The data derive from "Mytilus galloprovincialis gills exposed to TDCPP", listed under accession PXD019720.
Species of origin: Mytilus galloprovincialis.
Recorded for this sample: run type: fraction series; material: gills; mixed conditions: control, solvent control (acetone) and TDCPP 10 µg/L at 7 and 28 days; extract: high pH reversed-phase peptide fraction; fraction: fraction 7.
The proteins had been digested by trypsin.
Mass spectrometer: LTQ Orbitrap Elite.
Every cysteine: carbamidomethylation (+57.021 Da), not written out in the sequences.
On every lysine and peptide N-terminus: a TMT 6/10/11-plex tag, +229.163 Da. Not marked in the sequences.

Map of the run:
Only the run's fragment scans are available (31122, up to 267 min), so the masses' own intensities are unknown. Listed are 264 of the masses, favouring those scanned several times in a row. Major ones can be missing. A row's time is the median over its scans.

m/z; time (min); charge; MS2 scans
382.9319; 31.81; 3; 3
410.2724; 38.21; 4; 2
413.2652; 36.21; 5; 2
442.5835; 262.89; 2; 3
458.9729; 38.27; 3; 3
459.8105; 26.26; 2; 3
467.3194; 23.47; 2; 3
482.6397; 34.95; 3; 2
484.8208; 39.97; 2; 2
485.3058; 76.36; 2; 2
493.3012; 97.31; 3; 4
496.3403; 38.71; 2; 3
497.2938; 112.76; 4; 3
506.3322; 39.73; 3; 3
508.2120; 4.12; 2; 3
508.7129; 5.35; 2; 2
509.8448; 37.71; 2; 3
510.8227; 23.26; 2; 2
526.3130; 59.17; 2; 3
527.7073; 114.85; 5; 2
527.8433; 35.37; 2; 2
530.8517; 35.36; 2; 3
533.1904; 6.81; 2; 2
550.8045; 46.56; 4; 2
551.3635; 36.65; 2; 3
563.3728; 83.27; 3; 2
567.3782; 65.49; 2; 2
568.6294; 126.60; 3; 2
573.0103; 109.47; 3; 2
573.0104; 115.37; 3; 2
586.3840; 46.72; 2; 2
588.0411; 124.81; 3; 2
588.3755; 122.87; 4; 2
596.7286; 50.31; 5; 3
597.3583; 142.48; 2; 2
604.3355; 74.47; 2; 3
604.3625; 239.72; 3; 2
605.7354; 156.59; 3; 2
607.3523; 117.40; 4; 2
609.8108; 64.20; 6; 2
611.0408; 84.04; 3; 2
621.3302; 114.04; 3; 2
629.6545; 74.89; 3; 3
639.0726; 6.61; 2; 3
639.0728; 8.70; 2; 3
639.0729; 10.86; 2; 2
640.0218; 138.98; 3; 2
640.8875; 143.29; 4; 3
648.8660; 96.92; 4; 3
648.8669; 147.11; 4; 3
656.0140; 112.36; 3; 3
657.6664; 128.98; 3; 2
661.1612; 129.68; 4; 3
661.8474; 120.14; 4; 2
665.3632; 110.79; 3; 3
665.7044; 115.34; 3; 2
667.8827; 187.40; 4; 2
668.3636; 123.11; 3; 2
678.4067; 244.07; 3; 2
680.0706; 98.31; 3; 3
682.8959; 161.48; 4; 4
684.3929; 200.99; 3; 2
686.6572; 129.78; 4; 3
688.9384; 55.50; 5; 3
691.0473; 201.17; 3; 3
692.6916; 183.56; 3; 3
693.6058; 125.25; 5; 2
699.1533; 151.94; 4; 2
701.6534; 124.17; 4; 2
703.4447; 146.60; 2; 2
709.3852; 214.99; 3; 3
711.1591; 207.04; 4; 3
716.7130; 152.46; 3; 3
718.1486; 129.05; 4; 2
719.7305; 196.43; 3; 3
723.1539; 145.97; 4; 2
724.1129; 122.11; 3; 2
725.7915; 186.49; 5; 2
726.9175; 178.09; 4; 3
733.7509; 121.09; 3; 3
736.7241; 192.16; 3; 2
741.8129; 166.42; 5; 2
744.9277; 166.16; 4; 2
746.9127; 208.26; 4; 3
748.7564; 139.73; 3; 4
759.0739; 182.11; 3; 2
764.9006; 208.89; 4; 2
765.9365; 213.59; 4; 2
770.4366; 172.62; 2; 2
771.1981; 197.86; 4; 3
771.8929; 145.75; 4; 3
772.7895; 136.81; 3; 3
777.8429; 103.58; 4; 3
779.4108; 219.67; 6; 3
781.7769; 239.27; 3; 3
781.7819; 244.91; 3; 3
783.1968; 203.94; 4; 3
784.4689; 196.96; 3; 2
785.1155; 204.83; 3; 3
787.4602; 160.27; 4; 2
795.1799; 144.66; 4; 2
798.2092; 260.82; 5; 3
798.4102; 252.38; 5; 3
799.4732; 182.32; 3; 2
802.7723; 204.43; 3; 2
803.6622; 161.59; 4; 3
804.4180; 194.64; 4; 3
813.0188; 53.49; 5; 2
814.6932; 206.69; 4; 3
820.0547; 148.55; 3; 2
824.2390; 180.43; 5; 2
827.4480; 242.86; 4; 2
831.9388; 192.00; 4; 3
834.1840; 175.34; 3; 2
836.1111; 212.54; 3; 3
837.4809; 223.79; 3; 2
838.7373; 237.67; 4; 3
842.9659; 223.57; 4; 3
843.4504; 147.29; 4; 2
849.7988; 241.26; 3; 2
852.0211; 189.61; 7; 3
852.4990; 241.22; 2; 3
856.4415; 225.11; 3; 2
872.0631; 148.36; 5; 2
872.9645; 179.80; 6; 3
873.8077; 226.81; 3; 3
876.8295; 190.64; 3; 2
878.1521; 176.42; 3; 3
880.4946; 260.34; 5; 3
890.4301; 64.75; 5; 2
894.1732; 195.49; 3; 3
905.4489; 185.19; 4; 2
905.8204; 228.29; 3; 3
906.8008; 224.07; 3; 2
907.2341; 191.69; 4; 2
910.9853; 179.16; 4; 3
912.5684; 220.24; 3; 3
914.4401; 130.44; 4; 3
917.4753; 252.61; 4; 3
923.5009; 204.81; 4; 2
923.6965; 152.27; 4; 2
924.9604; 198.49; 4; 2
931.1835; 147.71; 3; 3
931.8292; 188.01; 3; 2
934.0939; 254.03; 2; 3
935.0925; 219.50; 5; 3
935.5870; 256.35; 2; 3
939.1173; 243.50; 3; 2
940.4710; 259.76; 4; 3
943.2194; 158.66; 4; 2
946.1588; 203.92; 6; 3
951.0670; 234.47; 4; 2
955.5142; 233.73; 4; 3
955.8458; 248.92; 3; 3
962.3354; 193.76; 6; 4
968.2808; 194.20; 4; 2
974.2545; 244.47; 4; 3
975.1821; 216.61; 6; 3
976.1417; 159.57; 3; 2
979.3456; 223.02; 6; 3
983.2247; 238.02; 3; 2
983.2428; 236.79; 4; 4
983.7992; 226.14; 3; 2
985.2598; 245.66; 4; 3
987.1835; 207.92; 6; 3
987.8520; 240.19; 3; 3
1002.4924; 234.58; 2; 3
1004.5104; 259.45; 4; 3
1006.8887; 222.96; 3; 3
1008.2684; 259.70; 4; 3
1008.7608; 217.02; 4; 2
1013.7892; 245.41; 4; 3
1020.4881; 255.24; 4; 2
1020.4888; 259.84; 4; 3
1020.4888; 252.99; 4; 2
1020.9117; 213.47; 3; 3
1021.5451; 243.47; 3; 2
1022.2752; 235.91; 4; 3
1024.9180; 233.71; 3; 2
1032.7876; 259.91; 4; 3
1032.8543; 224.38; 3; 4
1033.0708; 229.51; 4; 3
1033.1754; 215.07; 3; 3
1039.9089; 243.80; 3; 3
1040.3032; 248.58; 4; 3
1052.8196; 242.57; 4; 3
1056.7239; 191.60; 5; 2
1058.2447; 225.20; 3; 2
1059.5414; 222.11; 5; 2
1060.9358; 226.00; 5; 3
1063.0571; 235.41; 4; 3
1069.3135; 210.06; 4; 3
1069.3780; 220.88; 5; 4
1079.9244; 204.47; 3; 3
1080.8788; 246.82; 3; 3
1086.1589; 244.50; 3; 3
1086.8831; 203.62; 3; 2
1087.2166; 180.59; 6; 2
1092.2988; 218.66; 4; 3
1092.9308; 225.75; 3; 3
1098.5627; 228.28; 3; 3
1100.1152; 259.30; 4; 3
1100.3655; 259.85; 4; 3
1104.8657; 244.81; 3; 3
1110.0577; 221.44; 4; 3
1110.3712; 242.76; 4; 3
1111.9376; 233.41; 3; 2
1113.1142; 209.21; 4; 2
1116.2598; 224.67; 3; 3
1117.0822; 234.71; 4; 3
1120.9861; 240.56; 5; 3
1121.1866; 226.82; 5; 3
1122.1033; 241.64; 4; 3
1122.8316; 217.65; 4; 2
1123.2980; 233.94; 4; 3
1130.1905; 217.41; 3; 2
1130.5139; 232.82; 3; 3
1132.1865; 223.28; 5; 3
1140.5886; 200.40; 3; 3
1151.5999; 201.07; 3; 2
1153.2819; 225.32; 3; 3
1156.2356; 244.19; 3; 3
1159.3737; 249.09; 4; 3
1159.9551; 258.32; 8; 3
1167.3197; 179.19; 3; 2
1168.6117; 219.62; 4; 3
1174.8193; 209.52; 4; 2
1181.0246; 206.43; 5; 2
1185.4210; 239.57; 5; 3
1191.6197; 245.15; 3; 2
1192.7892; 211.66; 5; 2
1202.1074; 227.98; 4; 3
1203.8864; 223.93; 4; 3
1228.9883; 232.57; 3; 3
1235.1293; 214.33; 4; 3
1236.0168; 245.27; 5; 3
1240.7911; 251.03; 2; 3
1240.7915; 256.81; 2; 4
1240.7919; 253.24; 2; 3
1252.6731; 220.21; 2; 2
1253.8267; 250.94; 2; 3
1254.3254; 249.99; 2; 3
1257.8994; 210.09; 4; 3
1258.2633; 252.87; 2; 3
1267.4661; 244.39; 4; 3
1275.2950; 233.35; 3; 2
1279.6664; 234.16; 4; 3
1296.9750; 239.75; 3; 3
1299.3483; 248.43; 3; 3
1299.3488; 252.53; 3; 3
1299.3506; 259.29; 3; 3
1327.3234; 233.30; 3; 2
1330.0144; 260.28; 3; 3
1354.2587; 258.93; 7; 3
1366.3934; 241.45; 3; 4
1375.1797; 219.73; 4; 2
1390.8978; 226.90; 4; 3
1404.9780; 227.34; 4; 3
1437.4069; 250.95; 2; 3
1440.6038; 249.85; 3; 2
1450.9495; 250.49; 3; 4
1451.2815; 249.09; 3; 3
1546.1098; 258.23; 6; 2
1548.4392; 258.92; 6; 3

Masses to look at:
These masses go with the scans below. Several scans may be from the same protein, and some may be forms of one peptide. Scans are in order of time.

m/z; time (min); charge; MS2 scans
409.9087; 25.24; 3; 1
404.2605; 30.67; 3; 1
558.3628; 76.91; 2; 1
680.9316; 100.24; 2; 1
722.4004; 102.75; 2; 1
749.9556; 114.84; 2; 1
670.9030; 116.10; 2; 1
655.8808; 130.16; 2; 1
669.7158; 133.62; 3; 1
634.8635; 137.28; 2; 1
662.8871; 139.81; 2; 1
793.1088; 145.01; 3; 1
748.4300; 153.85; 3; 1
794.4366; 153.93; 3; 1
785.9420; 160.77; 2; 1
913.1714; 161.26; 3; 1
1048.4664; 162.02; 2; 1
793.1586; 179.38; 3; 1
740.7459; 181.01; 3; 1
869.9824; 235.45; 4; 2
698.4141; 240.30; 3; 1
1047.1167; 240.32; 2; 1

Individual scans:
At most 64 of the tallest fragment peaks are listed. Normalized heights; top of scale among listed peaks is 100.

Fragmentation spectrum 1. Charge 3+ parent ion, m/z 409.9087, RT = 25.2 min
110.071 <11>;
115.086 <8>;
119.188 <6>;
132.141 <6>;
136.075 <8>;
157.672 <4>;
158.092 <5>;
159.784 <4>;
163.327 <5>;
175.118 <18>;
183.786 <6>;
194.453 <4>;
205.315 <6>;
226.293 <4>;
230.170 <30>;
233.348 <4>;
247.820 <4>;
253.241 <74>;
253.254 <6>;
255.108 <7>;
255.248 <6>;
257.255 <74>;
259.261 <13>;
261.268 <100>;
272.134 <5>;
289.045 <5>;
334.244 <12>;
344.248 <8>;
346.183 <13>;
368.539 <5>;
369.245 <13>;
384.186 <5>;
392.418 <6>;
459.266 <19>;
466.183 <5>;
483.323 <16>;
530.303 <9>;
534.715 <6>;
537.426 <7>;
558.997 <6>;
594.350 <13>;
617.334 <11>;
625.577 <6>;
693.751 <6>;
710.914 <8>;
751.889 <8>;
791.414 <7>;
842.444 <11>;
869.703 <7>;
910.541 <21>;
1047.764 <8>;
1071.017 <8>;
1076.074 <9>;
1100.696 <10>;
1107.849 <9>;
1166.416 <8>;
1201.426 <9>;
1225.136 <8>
Call: RPQSALGNR
Confidence in the match: near certain
Protein: Kinesin-like protein (MGAL_10B027677, A0A8B6C7C5)
Fragment matches:
m/z 230.170: whole tag
m/z 459.266: y_4
m/z 175.118: y_1
m/z 483.323: b_2
m/z 346.183: y_3
m/z 594.350: b_3-NH3
m/z 617.334: y_6
m/z 842.444: y_8
m/z 530.303: y_5
m/z 158.092: y_1-NH3
m/z 272.134: y_2-NH3

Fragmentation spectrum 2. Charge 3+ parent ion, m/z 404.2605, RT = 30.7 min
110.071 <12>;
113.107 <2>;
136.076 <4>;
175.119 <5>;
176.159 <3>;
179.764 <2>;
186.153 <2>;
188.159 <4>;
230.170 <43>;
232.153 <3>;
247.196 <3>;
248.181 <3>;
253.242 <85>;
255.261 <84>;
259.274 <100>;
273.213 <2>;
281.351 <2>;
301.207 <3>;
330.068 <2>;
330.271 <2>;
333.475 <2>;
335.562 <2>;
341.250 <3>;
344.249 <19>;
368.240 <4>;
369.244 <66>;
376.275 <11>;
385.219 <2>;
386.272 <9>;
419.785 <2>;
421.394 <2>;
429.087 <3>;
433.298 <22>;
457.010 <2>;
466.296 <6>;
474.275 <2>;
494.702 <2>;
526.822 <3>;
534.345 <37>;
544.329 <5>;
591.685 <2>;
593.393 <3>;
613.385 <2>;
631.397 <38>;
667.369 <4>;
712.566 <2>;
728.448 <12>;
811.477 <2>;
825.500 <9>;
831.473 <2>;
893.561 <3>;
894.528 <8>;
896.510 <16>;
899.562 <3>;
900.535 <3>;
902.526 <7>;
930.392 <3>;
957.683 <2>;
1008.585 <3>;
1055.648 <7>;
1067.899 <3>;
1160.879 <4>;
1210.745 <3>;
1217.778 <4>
Call: RPPPTGK
Confidence in the match: near certain
Protein: Intraflagellar transport protein 88 homolog (MGAL_10B025693, A0A8B6FP75)
Fragment matches:
m/z 230.170: whole tag
m/z 631.397: y_4
m/z 534.345: y_3
m/z 433.298: y_2
m/z 728.448: y_5
m/z 376.275: y_1
m/z 825.500: y_6
m/z 386.272: b_1
m/z 466.296: b_2-NH3
m/z 613.385: y_4-H2O

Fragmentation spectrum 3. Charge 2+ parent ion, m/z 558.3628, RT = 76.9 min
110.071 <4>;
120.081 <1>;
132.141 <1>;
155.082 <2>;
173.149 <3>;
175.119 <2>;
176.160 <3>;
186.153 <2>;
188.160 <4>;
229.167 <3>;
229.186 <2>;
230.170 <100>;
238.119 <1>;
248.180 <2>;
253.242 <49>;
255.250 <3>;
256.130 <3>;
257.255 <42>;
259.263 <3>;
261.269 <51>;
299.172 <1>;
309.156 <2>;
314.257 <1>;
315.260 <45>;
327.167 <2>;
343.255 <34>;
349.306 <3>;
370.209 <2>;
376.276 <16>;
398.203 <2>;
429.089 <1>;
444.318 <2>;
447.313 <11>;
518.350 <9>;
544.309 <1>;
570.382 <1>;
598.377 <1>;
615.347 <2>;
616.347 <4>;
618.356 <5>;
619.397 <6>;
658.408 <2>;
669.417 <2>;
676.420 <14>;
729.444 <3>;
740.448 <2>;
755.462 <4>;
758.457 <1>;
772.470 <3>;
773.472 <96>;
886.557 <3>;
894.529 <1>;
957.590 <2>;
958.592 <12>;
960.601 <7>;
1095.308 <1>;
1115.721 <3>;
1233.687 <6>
Call: IPGTAAK
Confidence in the match: near certain
Protein: Intraflagellar transport protein 88 homolog (MGAL_10B025693, A0A8B6FP75)
Fragment matches:
m/z 230.170: whole tag
m/z 773.472: y_6
m/z 315.260: a_1
m/z 343.255: b_1
m/z 376.276: y_1
m/z 676.420: y_5
m/z 447.313: y_2
m/z 518.350: y_3
m/z 619.397: y_4
m/z 755.462: y_6-H2O
m/z 1115.721: precursor
m/z 256.130: int PGT
m/z 398.203: int PGTAA
m/z 740.448: b_6
m/z 155.082: int PG
m/z 327.167: int PGTA
m/z 669.417: b_5
m/z 658.408: y_5-H2O
m/z 598.377: b_4
m/z 238.119: int PGT-H2O
m/z 570.382: a_4

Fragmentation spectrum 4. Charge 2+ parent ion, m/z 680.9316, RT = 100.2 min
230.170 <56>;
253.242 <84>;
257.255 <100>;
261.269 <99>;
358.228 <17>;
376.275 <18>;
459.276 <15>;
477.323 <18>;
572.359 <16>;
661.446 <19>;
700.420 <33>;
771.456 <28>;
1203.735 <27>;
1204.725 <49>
Call: QTLQALTK
Confidence in the match: near certain
Protein: DNA-repair protein XRCC4 (MGAL_10B091545, A0A8B6EY82)
Fragment matches:
m/z 230.170: whole tag
m/z 700.420: b_4
m/z 771.456: b_5
m/z 661.446: y_4
m/z 477.323: y_2
m/z 376.275: y_1
m/z 358.228: b_1
m/z 572.359: b_3
m/z 459.276: b_2

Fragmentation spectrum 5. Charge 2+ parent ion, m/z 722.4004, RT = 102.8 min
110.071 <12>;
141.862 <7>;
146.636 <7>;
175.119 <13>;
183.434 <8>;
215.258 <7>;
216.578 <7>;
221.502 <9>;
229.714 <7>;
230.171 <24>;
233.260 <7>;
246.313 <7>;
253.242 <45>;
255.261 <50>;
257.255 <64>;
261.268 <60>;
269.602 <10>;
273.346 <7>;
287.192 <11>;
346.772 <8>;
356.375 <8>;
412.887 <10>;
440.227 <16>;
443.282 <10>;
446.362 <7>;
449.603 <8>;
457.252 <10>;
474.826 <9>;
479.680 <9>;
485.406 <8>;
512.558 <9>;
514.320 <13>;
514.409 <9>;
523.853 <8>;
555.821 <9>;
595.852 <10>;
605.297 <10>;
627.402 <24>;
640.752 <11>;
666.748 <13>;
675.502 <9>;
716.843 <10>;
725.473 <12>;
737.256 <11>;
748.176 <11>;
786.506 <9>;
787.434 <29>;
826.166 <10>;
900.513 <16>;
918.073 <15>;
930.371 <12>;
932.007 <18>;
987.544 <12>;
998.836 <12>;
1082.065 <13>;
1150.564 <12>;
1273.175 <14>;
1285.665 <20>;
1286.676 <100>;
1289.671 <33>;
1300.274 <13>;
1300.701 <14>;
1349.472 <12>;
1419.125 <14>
Call: GGVALCLSPQGR
Confidence in the match: near certain
Protein: Epithelial splicing regulatory protein 1/2 (MGAL_10B028398, A0A8B6F6B0)
Fragment matches:
m/z 787.434: b_6
m/z 627.402: b_5
m/z 230.171: whole tag
m/z 440.227: y_4-NH3
m/z 900.513: b_7
m/z 514.320: b_4
m/z 175.119: y_1
m/z 987.544: b_8
m/z 287.192: b_1
m/z 443.282: b_3
m/z 457.252: y_4

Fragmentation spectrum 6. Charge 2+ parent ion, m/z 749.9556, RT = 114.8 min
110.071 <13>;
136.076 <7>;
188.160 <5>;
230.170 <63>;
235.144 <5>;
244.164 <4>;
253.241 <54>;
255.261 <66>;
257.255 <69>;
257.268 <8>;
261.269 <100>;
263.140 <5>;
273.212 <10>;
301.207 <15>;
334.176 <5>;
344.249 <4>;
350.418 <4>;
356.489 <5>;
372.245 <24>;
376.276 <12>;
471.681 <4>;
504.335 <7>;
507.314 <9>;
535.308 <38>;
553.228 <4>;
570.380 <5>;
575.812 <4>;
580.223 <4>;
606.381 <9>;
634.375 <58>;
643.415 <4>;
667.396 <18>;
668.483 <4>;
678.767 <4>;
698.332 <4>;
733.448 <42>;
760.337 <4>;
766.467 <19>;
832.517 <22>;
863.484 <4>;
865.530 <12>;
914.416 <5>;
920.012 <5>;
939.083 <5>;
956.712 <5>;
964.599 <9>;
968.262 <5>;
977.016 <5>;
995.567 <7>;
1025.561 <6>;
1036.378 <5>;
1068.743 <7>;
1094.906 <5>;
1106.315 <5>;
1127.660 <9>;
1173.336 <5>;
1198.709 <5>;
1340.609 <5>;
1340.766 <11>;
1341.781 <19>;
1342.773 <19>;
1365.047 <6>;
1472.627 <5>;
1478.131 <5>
Call: AAYVVVYQK
Confidence in the match: near certain
Protein: Ubiquitin carboxyl-terminal hydrolase (MGAL_10B046550, A0A8B6DHW2)
Fragment matches:
m/z 230.170: whole tag
m/z 634.375: b_4
m/z 733.448: b_5
m/z 535.308: b_3
m/z 372.245: b_2
m/z 832.517: b_6
m/z 766.467: y_4
m/z 667.396: y_3
m/z 301.207: b_1
m/z 865.530: y_5
m/z 376.276: y_1
m/z 273.212: a_1
m/z 507.314: a_3
m/z 1127.660: y_7
m/z 606.381: a_4
m/z 964.599: y_6
m/z 136.076: immonium Y
m/z 504.335: y_2
m/z 995.567: b_7
m/z 1198.709: y_8
m/z 334.176: int AYV
m/z 344.249: a_2

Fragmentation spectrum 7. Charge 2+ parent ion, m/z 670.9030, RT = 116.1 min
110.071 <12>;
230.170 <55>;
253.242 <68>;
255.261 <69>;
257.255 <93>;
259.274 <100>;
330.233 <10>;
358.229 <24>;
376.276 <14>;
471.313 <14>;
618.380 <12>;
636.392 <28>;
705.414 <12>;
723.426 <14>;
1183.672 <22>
Call: QIFSPYK
Confidence in the match: near certain
Protein: Uncharacterized protein (MGAL_10B079211, A0A8B6EH93)
Fragment matches:
m/z 230.170: whole tag
m/z 636.392: y_3
m/z 358.229: b_1
m/z 723.426: y_4
m/z 376.276: y_1
m/z 471.313: b_2
m/z 705.414: b_4
m/z 618.380: b_3
m/z 330.233: a_1

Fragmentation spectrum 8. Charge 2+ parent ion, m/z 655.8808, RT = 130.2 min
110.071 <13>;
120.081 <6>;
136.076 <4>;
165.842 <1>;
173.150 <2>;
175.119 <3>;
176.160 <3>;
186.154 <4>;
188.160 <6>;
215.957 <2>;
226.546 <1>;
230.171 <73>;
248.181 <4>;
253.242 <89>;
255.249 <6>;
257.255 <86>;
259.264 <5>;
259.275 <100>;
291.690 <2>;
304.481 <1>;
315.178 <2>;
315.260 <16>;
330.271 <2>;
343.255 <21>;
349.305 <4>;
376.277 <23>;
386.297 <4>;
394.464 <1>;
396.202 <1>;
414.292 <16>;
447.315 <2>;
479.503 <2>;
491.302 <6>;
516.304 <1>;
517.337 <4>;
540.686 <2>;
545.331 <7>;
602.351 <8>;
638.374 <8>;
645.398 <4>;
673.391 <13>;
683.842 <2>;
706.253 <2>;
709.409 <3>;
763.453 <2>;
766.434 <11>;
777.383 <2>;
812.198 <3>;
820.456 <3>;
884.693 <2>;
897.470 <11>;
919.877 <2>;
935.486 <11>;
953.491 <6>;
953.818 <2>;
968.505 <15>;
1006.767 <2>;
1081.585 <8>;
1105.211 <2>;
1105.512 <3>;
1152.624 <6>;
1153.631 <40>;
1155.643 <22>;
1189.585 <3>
Call: LAMGAFDK
Confidence in the match: near certain
Protein: Medium-chain specific acyl-CoA dehydrogenase, mitochondrial (MGAL_10B094572, A0A8B6GGQ7)
Fragment matches:
m/z 230.171: whole tag
m/z 376.277: y_1
m/z 343.255: b_1
m/z 414.292: b_2
m/z 315.260: a_1
m/z 968.505: y_7
m/z 673.391: b_5
m/z 935.486: b_7
m/z 766.434: y_5
m/z 897.470: y_6
m/z 638.374: y_3
m/z 602.351: b_4
m/z 545.331: b_3
m/z 120.081: immonium F
m/z 491.302: y_2
m/z 645.398: a_5
m/z 386.297: a_2
m/z 517.337: a_3
m/z 820.456: b_6
m/z 709.409: y_4

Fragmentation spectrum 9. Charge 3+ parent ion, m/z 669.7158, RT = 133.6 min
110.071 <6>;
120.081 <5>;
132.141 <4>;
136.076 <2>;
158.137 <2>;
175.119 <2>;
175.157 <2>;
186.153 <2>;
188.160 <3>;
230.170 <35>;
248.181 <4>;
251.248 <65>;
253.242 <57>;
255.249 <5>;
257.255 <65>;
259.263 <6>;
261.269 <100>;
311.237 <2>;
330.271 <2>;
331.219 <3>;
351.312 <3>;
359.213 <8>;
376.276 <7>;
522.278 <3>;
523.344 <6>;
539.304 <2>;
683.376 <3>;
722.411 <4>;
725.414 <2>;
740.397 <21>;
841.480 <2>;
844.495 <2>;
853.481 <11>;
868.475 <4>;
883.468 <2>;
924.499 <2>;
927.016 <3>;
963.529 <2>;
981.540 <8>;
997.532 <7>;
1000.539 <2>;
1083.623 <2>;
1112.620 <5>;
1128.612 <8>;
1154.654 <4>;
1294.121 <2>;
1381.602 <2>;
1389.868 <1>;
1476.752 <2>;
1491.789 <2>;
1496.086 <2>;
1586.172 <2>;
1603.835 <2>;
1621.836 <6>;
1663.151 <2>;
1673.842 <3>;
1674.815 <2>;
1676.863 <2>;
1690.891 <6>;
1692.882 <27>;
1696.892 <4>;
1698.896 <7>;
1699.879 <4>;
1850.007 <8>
Call: EYKFQLGCFK
Confidence in the match: near certain
Protein: DUF4773 domain-containing protein (MGAL_10B088276, A0A8B6BMP2)
Fragment matches:
m/z 230.170: whole tag
m/z 740.397: y_4
m/z 853.481: y_5
m/z 1128.612: y_7
m/z 359.213: b_1
m/z 981.540: y_6
m/z 376.276: y_1
m/z 523.344: y_2
m/z 120.081: immonium F
m/z 1154.654: b_5
m/z 331.219: a_1
m/z 683.376: y_3
m/z 522.278: b_2
m/z 136.076: immonium Y

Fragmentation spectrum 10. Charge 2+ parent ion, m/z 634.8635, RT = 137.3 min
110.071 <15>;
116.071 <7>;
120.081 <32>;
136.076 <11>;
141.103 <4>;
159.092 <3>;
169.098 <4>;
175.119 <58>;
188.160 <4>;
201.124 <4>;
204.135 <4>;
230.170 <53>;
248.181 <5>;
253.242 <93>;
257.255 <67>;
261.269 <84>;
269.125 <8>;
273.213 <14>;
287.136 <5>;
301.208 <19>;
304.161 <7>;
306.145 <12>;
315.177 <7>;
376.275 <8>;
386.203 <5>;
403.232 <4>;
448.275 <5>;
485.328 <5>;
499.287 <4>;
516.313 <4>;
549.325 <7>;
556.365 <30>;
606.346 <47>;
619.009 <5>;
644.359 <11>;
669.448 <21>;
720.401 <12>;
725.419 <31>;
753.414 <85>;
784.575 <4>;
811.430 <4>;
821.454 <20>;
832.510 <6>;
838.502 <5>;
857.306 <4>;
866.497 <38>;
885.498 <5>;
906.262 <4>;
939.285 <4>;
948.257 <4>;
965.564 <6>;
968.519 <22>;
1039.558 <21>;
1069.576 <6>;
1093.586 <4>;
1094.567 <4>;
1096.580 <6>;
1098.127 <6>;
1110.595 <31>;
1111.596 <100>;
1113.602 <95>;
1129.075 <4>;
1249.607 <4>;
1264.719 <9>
Call: none found

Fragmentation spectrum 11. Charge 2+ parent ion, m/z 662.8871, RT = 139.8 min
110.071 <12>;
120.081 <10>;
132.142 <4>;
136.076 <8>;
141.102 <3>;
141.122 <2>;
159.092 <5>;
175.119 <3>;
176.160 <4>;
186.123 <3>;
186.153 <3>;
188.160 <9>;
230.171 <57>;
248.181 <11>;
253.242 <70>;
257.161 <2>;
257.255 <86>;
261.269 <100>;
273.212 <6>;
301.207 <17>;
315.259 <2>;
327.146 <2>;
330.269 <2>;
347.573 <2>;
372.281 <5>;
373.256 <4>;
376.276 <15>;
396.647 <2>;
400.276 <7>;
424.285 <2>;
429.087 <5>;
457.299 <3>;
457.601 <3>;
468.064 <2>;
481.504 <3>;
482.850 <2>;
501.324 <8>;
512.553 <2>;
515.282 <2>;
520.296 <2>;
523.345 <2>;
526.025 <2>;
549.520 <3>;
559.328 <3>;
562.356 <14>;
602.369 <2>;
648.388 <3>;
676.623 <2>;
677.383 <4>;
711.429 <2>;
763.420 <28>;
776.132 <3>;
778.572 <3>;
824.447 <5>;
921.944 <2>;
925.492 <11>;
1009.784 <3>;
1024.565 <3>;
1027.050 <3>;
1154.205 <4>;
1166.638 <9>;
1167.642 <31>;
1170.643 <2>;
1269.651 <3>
Call: AVTFDWK
Confidence in the match: near certain
Protein: Fibronectin type-III domain-containing protein (MGAL_10B059173, A0A8B6HQB7)
Fragment matches:
m/z 230.171: whole tag
m/z 763.420: b_5
m/z 301.207: b_1
m/z 376.276: y_1
m/z 562.356: y_2
m/z 925.492: y_5
m/z 120.081: immonium F
m/z 501.324: b_3
m/z 400.276: b_2
m/z 273.212: a_1
m/z 159.092: immonium W
m/z 824.447: y_4
m/z 372.281: a_2
m/z 677.383: y_3
m/z 648.388: b_4
m/z 1024.565: y_6

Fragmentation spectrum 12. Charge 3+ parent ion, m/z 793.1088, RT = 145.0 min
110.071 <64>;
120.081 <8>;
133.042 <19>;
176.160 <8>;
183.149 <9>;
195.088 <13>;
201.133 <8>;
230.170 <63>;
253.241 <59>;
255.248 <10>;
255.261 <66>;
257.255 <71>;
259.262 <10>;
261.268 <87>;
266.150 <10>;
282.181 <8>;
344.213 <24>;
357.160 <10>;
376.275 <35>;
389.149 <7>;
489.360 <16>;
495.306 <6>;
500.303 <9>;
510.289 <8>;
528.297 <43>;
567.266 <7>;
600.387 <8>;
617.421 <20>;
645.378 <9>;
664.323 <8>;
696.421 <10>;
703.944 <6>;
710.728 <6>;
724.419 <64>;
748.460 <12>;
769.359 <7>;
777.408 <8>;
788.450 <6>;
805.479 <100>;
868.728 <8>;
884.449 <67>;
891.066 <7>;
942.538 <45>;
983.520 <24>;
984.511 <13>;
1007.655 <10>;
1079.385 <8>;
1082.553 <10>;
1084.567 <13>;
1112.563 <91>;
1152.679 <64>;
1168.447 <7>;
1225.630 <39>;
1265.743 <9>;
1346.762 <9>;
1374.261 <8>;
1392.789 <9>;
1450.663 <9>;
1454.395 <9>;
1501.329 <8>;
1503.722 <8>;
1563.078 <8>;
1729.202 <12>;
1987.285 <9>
Call: NPSPVCVEIPLHGMQIK
Confidence in the match: near certain
Protein: DUF4773 domain-containing protein (MGAL_10B088276, A0A8B6BMP2)
Fragment matches:
m/z 805.479: y_5
m/z 1112.563: b_8
m/z 884.449: b_6
m/z 110.071: immonium H
m/z 724.419: b_5
m/z 1152.679: y_8
m/z 230.170: whole tag
m/z 942.538: y_6
m/z 528.297: b_3
m/z 376.275: y_1
m/z 344.213: b_1
m/z 983.520: b_7
m/z 617.421: y_3
m/z 133.042: immonium C(cam)
m/z 489.360: y_2
m/z 195.088: int HG
m/z 1084.567: a_8
m/z 748.460: y_4
m/z 357.160: int PVC
m/z 696.421: a_5
m/z 500.303: a_3
m/z 600.387: y_3-NH3
m/z 510.289: b_3-H2O
m/z 664.323: int PLHGMQ
m/z 389.149: int CVE
m/z 788.450: y_5-NH3

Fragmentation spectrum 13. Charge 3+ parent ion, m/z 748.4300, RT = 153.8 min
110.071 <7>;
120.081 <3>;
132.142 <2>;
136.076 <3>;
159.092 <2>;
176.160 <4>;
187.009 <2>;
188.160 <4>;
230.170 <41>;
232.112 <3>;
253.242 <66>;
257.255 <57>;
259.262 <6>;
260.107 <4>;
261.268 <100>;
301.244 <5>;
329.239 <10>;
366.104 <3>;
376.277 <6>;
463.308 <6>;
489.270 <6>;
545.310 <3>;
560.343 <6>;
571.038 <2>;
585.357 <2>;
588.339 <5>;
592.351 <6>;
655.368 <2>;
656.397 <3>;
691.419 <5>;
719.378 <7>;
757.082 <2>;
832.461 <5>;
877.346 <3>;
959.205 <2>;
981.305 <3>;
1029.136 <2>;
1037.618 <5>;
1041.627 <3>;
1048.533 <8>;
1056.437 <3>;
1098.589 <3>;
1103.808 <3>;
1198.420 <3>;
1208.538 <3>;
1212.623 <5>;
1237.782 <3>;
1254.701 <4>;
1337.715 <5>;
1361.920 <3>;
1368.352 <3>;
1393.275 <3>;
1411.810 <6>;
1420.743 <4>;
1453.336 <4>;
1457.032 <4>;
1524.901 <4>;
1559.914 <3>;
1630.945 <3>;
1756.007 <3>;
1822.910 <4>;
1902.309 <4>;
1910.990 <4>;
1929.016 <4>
Call: VCVMLTDFKVESK
Confidence in the match: near certain
Protein: DUF4773 domain-containing protein (MGAL_10B088276, A0A8B6BMP2)
Fragment matches:
m/z 230.170: whole tag
m/z 329.239: b_1
m/z 1048.533: b_7
m/z 719.378: b_4
m/z 592.351: y_3
m/z 463.308: y_2
m/z 376.277: y_1
m/z 1411.810: y_8
m/z 560.343: a_3
m/z 489.270: b_2
m/z 301.244: a_1
m/z 691.419: y_4
m/z 588.339: b_3
m/z 832.461: b_5
m/z 1524.901: y_9
m/z 120.081: immonium F

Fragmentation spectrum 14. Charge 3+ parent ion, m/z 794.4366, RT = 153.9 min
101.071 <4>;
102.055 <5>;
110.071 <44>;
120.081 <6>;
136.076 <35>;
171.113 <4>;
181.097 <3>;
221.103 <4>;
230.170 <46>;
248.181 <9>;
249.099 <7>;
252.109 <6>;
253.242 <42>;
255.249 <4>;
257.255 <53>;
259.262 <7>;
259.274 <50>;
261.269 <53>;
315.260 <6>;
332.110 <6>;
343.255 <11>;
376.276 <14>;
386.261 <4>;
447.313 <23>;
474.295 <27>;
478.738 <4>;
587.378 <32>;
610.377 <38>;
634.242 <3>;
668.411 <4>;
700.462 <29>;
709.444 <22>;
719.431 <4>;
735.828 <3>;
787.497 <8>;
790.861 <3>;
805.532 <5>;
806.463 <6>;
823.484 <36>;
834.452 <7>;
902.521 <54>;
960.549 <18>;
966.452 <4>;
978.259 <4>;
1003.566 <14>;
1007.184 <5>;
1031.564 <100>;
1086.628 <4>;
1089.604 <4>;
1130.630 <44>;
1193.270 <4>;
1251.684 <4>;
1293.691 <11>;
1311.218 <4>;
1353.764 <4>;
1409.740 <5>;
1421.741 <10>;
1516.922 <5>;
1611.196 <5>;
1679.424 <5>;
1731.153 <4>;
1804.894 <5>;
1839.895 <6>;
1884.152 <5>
Call: LMILSDEVYQHNVYAK
Confidence in the match: near certain
Protein: alanine transaminase (MGAL_10B047857, A0A8B6EIW3)
Fragment matches:
m/z 1031.564: b_7
m/z 902.521: b_6
m/z 230.170: whole tag
m/z 1130.630: b_8
m/z 110.071: immonium H
m/z 610.377: y_3
m/z 823.484: y_5
m/z 136.076: immonium Y
m/z 587.378: b_3
m/z 700.462: b_4
m/z 474.295: b_2
m/z 447.313: y_2
m/z 709.444: y_4
m/z 960.549: y_6
m/z 376.276: y_1
m/z 1003.566: a_7
m/z 1293.691: b_9
m/z 343.255: b_1
m/z 787.497: b_5
m/z 332.110: int SDE
m/z 806.463: y_5-NH3
m/z 252.109: int HN
m/z 315.260: a_1
m/z 102.055: immonium E
m/z 101.071: immonium Q

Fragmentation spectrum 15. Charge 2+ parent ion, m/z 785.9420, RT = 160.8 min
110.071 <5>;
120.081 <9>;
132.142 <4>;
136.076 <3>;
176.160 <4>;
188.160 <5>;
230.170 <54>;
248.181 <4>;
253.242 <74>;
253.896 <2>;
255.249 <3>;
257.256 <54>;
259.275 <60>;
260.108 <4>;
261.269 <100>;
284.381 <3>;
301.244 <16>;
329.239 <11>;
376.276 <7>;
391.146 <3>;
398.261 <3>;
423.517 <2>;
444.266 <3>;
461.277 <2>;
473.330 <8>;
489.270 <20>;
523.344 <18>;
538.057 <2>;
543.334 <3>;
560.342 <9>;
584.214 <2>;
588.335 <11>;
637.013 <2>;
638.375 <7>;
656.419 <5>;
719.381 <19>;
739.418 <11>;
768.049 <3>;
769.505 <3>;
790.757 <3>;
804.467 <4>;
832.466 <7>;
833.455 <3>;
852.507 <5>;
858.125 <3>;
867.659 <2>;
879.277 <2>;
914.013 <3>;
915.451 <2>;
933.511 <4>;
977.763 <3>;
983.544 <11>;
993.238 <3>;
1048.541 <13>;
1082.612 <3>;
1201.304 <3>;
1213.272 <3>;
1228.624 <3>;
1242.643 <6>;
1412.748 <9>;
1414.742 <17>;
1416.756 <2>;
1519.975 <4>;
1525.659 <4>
Against scan 13, the neutral mass is about 672.40 Da lighter. The peaks in common include that scan's b_1, b_2, b_3, b_4, b_5, b_7 and y_1. Shifted by that mass: that scan's y_8 to 739.418 (y_4 here), y_9 to 852.507 (y_5 here).
Call: VCVMLTDFK
Confidence in the match: near certain
Protein: DUF4773 domain-containing protein (MGAL_10B088276, A0A8B6BMP2)
Fragment matches:
m/z 230.170: whole tag
m/z 489.270: b_2
m/z 719.381: b_4
m/z 523.344: y_2
m/z 301.244: a_1
m/z 1048.541: b_7
m/z 588.335: b_3
m/z 739.418: y_4
m/z 329.239: b_1
m/z 983.544: y_6
m/z 120.081: immonium F
m/z 560.342: a_3
m/z 376.276: y_1
m/z 638.375: y_3
m/z 832.466: b_5
m/z 1242.643: y_8
m/z 852.507: y_5
m/z 933.511: b_6
m/z 804.467: a_5
m/z 391.146: int CVM
m/z 1082.612: y_7
m/z 461.277: a_2

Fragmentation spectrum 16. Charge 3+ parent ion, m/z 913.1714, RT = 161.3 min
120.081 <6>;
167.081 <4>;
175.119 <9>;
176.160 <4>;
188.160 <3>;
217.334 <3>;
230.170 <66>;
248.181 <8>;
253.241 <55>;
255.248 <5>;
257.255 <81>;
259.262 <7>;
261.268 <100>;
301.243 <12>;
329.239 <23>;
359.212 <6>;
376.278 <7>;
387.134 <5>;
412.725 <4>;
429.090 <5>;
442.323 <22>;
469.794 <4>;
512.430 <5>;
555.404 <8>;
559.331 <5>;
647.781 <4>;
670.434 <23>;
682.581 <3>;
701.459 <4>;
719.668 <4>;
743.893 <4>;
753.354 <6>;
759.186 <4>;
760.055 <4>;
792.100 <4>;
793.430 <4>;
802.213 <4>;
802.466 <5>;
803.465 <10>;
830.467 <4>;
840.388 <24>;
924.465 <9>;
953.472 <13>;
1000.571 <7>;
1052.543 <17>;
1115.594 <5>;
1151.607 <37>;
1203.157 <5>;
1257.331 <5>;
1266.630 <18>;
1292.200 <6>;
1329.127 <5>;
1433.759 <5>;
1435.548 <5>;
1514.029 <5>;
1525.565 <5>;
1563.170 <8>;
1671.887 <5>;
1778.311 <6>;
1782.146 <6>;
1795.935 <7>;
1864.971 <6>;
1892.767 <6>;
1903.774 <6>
Call: VLIDCLGNKDVVISTTGMTSR
Confidence in the match: near certain
Protein: Uncharacterized protein (MGAL_10B079211, A0A8B6EH93)
Fragment matches:
m/z 230.170: whole tag
m/z 1151.607: y_11
m/z 840.388: y_8
m/z 329.239: b_1
m/z 670.434: b_4
m/z 442.323: b_2
m/z 1266.630: y_12
m/z 1052.543: y_10
m/z 953.472: y_9
m/z 301.243: a_1
m/z 175.119: y_1
m/z 555.404: b_3
m/z 1000.571: b_7
m/z 753.354: y_7
m/z 802.466: a_5
m/z 830.467: b_5

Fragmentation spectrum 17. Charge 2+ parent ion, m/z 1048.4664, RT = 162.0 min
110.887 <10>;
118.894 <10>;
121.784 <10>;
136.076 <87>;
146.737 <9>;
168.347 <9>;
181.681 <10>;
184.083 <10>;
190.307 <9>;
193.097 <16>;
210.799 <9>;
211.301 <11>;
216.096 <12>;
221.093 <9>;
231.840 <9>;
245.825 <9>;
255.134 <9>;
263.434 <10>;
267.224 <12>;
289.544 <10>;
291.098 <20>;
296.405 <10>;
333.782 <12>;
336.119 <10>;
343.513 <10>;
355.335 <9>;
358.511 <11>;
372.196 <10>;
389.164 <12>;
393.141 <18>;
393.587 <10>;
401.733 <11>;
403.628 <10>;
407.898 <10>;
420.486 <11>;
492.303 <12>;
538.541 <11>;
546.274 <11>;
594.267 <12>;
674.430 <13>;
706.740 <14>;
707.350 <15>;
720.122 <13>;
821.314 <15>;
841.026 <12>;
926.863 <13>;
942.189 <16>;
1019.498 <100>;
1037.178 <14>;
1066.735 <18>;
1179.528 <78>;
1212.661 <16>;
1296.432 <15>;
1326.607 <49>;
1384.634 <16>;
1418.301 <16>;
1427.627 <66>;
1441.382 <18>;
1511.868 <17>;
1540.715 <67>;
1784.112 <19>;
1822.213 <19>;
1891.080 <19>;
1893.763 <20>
Call: no reliable match

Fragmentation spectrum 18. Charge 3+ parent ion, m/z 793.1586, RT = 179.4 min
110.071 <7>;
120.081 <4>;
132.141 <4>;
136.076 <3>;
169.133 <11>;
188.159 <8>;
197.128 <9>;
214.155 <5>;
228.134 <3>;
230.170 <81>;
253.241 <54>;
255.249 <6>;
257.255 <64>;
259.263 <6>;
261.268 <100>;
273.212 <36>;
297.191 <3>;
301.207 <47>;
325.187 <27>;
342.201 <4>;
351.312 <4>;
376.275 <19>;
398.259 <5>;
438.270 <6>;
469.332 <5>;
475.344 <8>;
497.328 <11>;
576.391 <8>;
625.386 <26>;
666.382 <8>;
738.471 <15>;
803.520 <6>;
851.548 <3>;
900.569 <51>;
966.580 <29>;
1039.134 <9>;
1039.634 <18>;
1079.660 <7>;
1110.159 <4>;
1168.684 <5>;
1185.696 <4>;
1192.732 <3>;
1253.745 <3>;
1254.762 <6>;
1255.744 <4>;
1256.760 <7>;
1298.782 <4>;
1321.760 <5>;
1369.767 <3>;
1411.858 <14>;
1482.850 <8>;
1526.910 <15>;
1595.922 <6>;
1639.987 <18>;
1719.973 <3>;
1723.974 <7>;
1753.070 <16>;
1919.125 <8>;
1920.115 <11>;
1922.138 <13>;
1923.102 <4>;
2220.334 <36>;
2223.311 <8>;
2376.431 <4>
Call: APVQIIDIIERPGGLTVK
Confidence in the match: near certain
Protein: Fibronectin type-III domain-containing protein (MGAL_10B059173, A0A8B6HQB7)
Fragment matches:
m/z 230.170: whole tag
m/z 900.569: y_7
m/z 301.207: b_1
m/z 273.212: a_1
m/z 966.580: b_7
m/z 325.187: int PVQ
m/z 625.386: b_4
m/z 376.275: y_1
m/z 1639.987: y_13
m/z 1039.634: y_8-NH3
m/z 1753.070: y_14
m/z 1526.910: y_12
m/z 738.471: b_5
m/z 497.328: b_3
m/z 169.133: int PV-CO
m/z 1039.134: y_17^2
m/z 197.128: int PV
m/z 576.391: y_3
m/z 666.382: int PVQIID
m/z 475.344: y_2
m/z 1079.660: b_8
m/z 438.270: int PVQI
m/z 803.520: y_6
m/z 1168.684: y_9-NH3
m/z 398.259: b_2
m/z 469.332: a_3
m/z 342.201: int IID
m/z 851.548: b_6
m/z 228.134: int VQ

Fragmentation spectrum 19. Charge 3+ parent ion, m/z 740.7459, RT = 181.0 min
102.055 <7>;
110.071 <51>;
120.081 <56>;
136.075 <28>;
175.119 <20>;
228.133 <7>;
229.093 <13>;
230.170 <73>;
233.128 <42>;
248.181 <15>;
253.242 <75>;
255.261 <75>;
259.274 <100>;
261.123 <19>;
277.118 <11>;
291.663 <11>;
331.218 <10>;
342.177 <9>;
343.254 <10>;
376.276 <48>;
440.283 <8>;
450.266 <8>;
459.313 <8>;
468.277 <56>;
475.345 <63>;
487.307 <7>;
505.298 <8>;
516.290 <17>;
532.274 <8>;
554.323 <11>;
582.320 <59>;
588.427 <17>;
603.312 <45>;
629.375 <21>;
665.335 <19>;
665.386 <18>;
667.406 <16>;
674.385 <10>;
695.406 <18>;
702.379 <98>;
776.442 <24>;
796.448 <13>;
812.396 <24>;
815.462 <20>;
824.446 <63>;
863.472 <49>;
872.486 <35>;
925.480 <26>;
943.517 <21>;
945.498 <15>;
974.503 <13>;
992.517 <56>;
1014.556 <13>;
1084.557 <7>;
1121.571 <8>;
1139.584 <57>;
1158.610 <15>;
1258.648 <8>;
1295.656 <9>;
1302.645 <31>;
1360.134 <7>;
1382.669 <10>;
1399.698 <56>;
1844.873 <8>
Call: NMGAVLGAAGADFNNIVK
Confidence in the match: near certain
Protein: 2-iminobutanoate/2-iminopropanoate deaminase (MGAL_10B002689, A0A8B6FTJ1)
Fragment matches:
m/z 702.379: b_5
m/z 230.170: whole tag
m/z 475.345: y_2
m/z 120.081: immonium F
m/z 376.276: y_1
m/z 603.312: b_4
m/z 872.486: b_7
m/z 943.517: b_8
m/z 815.462: b_6
m/z 588.427: y_3
m/z 1014.556: b_9
m/z 674.385: a_5
m/z 342.177: int NNI
m/z 532.274: b_3
m/z 228.133: int GAV
Likely co-fragmented peptide: THNLEPYFESFINNLR, 3+, precursor 741.72. Ions: y_1 175.119, b_2 468.277, y_4 516.290, b_3 582.320, y_5 629.375, b_4 695.406, y_6 776.442, b_5 824.446, y_7 863.472, y_8 992.517, b_7 1084.557, y_9 1139.584, y_10 1302.645, y_11 1399.698

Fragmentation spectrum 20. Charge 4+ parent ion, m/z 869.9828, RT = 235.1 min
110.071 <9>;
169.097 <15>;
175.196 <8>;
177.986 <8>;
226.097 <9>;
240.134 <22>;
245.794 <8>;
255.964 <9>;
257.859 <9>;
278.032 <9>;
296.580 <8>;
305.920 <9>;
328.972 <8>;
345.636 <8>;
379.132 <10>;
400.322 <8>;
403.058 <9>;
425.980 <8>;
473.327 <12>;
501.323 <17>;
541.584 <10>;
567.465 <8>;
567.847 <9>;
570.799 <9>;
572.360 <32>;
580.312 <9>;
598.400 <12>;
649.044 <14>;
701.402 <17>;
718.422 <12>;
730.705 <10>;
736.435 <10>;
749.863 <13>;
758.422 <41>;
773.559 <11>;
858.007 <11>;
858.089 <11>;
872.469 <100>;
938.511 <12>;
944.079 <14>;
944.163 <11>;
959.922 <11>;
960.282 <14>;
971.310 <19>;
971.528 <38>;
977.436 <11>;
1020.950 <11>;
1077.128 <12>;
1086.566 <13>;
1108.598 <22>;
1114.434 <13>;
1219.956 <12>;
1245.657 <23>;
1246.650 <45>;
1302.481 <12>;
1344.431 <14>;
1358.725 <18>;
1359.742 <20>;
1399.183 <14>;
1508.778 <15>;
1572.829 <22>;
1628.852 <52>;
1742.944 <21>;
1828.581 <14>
Call: SALAEGNVNPAAVGGVVIGNVLHSAVDTIYIAR
Confidence in the match: very likely
Protein: Acetyl-CoA acyltransferase 2 (MGAL_10B023465, A0A8B6C5G7)
Fragment matches:
m/z 872.469: b_7
m/z 758.422: b_6
m/z 971.528: b_8
m/z 572.360: b_4
m/z 1245.657: y_11
m/z 240.134: int PAA
m/z 1108.598: y_10
m/z 501.323: b_3
m/z 701.402: b_5
m/z 169.097: int PA
m/z 473.327: a_3
m/z 718.422: y_6-H2O
m/z 736.435: y_6
m/z 110.071: immonium H

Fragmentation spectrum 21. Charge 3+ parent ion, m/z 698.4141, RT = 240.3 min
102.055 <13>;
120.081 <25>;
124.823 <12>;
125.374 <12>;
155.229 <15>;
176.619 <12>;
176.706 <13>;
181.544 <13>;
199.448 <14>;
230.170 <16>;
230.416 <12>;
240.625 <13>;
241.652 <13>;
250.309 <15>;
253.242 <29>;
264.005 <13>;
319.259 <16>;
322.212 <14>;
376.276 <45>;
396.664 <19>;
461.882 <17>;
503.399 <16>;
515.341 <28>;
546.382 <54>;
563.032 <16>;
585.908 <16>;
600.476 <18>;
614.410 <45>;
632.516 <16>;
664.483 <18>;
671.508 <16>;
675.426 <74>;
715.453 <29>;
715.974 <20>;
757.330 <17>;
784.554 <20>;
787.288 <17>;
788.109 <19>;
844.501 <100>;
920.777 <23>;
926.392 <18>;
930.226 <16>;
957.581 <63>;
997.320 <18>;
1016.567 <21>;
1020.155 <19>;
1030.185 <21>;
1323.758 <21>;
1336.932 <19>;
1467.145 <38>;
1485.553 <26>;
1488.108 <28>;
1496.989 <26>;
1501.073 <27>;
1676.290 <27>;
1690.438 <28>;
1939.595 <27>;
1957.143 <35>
Call: ATLVTELFNSIEGIK
Confidence in the match: near certain
Protein: alanine transaminase (MGAL_10B047857, A0A8B6EIW3)
Fragment matches:
m/z 844.501: b_6
m/z 675.426: y_4
m/z 957.581: b_7
m/z 546.382: y_3
m/z 614.410: b_4
m/z 376.276: y_1
m/z 715.453: b_5
m/z 515.341: b_3
m/z 120.081: immonium F
m/z 230.170: whole tag
m/z 102.055: immonium E

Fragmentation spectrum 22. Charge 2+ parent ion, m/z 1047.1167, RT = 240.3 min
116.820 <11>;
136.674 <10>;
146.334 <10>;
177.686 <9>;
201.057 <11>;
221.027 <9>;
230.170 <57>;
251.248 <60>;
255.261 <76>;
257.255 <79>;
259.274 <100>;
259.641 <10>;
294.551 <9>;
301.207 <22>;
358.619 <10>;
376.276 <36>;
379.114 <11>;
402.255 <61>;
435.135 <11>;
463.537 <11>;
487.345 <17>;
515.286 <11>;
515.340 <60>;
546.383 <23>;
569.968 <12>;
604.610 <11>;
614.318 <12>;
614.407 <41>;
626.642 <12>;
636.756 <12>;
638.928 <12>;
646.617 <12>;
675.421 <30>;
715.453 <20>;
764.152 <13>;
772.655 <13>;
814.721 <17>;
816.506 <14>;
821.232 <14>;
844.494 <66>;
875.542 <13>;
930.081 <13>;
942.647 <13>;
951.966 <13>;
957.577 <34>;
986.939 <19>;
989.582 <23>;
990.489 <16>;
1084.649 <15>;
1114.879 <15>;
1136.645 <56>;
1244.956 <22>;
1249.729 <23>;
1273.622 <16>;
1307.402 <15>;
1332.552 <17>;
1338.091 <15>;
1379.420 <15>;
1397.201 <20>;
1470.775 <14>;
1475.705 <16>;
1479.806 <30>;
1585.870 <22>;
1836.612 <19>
Same neutral mass as scan 21, at another charge and at about the same time. Shared peaks include that scan's b_3, b_4, b_5, b_6, b_7, y_1, y_3 and y_4.
Call: ATLVTELFNSIEGIK
Confidence in the match: near certain
Protein: alanine transaminase (MGAL_10B047857, A0A8B6EIW3)
Fragment matches:
m/z 844.494: b_6
m/z 402.255: b_2
m/z 515.340: b_3
m/z 230.170: whole tag
m/z 1136.645: y_8
m/z 614.407: b_4
m/z 376.276: y_1
m/z 957.577: b_7
m/z 1479.806: y_11
m/z 675.421: y_4
m/z 546.383: y_3
m/z 1249.729: y_9
m/z 989.582: y_7
m/z 301.207: b_1
m/z 715.453: b_5
m/z 487.345: a_3
m/z 816.506: a_6
m/z 875.542: y_6

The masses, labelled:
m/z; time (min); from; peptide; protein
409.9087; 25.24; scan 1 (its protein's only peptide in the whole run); RPQSALGNR; Kinesin-like protein (A0A8B6C7C5) (rests on one peptide)
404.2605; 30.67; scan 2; RPPPTGK; Intraflagellar transport protein 88 homolog (A0A8B6FP75)
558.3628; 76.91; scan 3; IPGTAAK; Intraflagellar transport protein 88 homolog (A0A8B6FP75)
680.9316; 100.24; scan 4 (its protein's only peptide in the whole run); QTLQALTK; DNA-repair protein XRCC4 (A0A8B6EY82) (rests on one peptide)
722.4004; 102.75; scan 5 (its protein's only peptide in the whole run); GGVALCLSPQGR; Epithelial splicing regulatory protein 1/2 (A0A8B6F6B0) (rests on one peptide)
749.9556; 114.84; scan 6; AAYVVVYQK; Ubiquitin carboxyl-terminal hydrolase (A0A8B6DHW2)
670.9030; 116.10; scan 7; QIFSPYK; Uncharacterized protein (A0A8B6EH93)
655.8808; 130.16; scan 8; LAMGAFDK; Medium-chain specific acyl-CoA dehydrogenase, mitochondrial (A0A8B6GGQ7)
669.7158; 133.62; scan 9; EYKFQLGCFK; DUF4773 domain-containing protein (A0A8B6BMP2)
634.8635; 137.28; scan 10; unlabelled; -
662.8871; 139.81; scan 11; AVTFDWK; Fibronectin type-III domain-containing protein (A0A8B6HQB7)
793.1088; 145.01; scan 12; NPSPVCVEIPLHGMQIK; DUF4773 domain-containing protein (A0A8B6BMP2)
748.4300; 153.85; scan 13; VCVMLTDFKVESK; DUF4773 domain-containing protein (A0A8B6BMP2)
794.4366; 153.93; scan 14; LMILSDEVYQHNVYAK; alanine transaminase (A0A8B6EIW3)
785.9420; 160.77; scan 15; VCVMLTDFK; DUF4773 domain-containing protein (A0A8B6BMP2)
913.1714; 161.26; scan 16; VLIDCLGNKDVVISTTGMTSR; Uncharacterized protein (A0A8B6EH93)
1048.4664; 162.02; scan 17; unlabelled; -
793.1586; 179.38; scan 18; APVQIIDIIERPGGLTVK; Fibronectin type-III domain-containing protein (A0A8B6HQB7)
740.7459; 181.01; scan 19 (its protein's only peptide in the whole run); NMGAVLGAAGADFNNIVK; 2-iminobutanoate/2-iminopropanoate deaminase (A0A8B6FTJ1) (rests on one peptide)
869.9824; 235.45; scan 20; SALAEGNVNPAAVGGVVIGNVLHSAVDTIYIAR; Acetyl-CoA acyltransferase 2 (A0A8B6C5G7)
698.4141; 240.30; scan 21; ATLVTELFNSIEGIK; alanine transaminase (A0A8B6EIW3)
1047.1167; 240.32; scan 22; ATLVTELFNSIEGIK; alanine transaminase (A0A8B6EIW3)

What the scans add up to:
- Scans 2 and 3: 2 peptides of Intraflagellar transport protein 88 homolog (MGAL_10B025693, A0A8B6FP75). These scans cover residues 54-67 of its 827 residues.
- Scans 7 and 16: 2 peptides of Uncharacterized protein (MGAL_10B079211, A0A8B6EH93). These scans cover residues 9960-9966 and 9985-10005 of its 10054 residues.
- Scans 9, 12, 13 and 15: 4 peptides of DUF4773 domain-containing protein (MGAL_10B088276, A0A8B6BMP2). These scans cover residues 320-336, 364-373 and 469-481 of its 529 residues.
- Scans 11 and 18: 2 peptides of Fibronectin type-III domain-containing protein (MGAL_10B059173, A0A8B6HQB7). These scans cover residues 190-207 and 416-422 of its 461 residues.
- Scans 14, 21 and 22: 2 peptides of alanine transaminase (MGAL_10B047857, A0A8B6EIW3). These scans cover residues 265-280 and 387-401 of its 493 residues.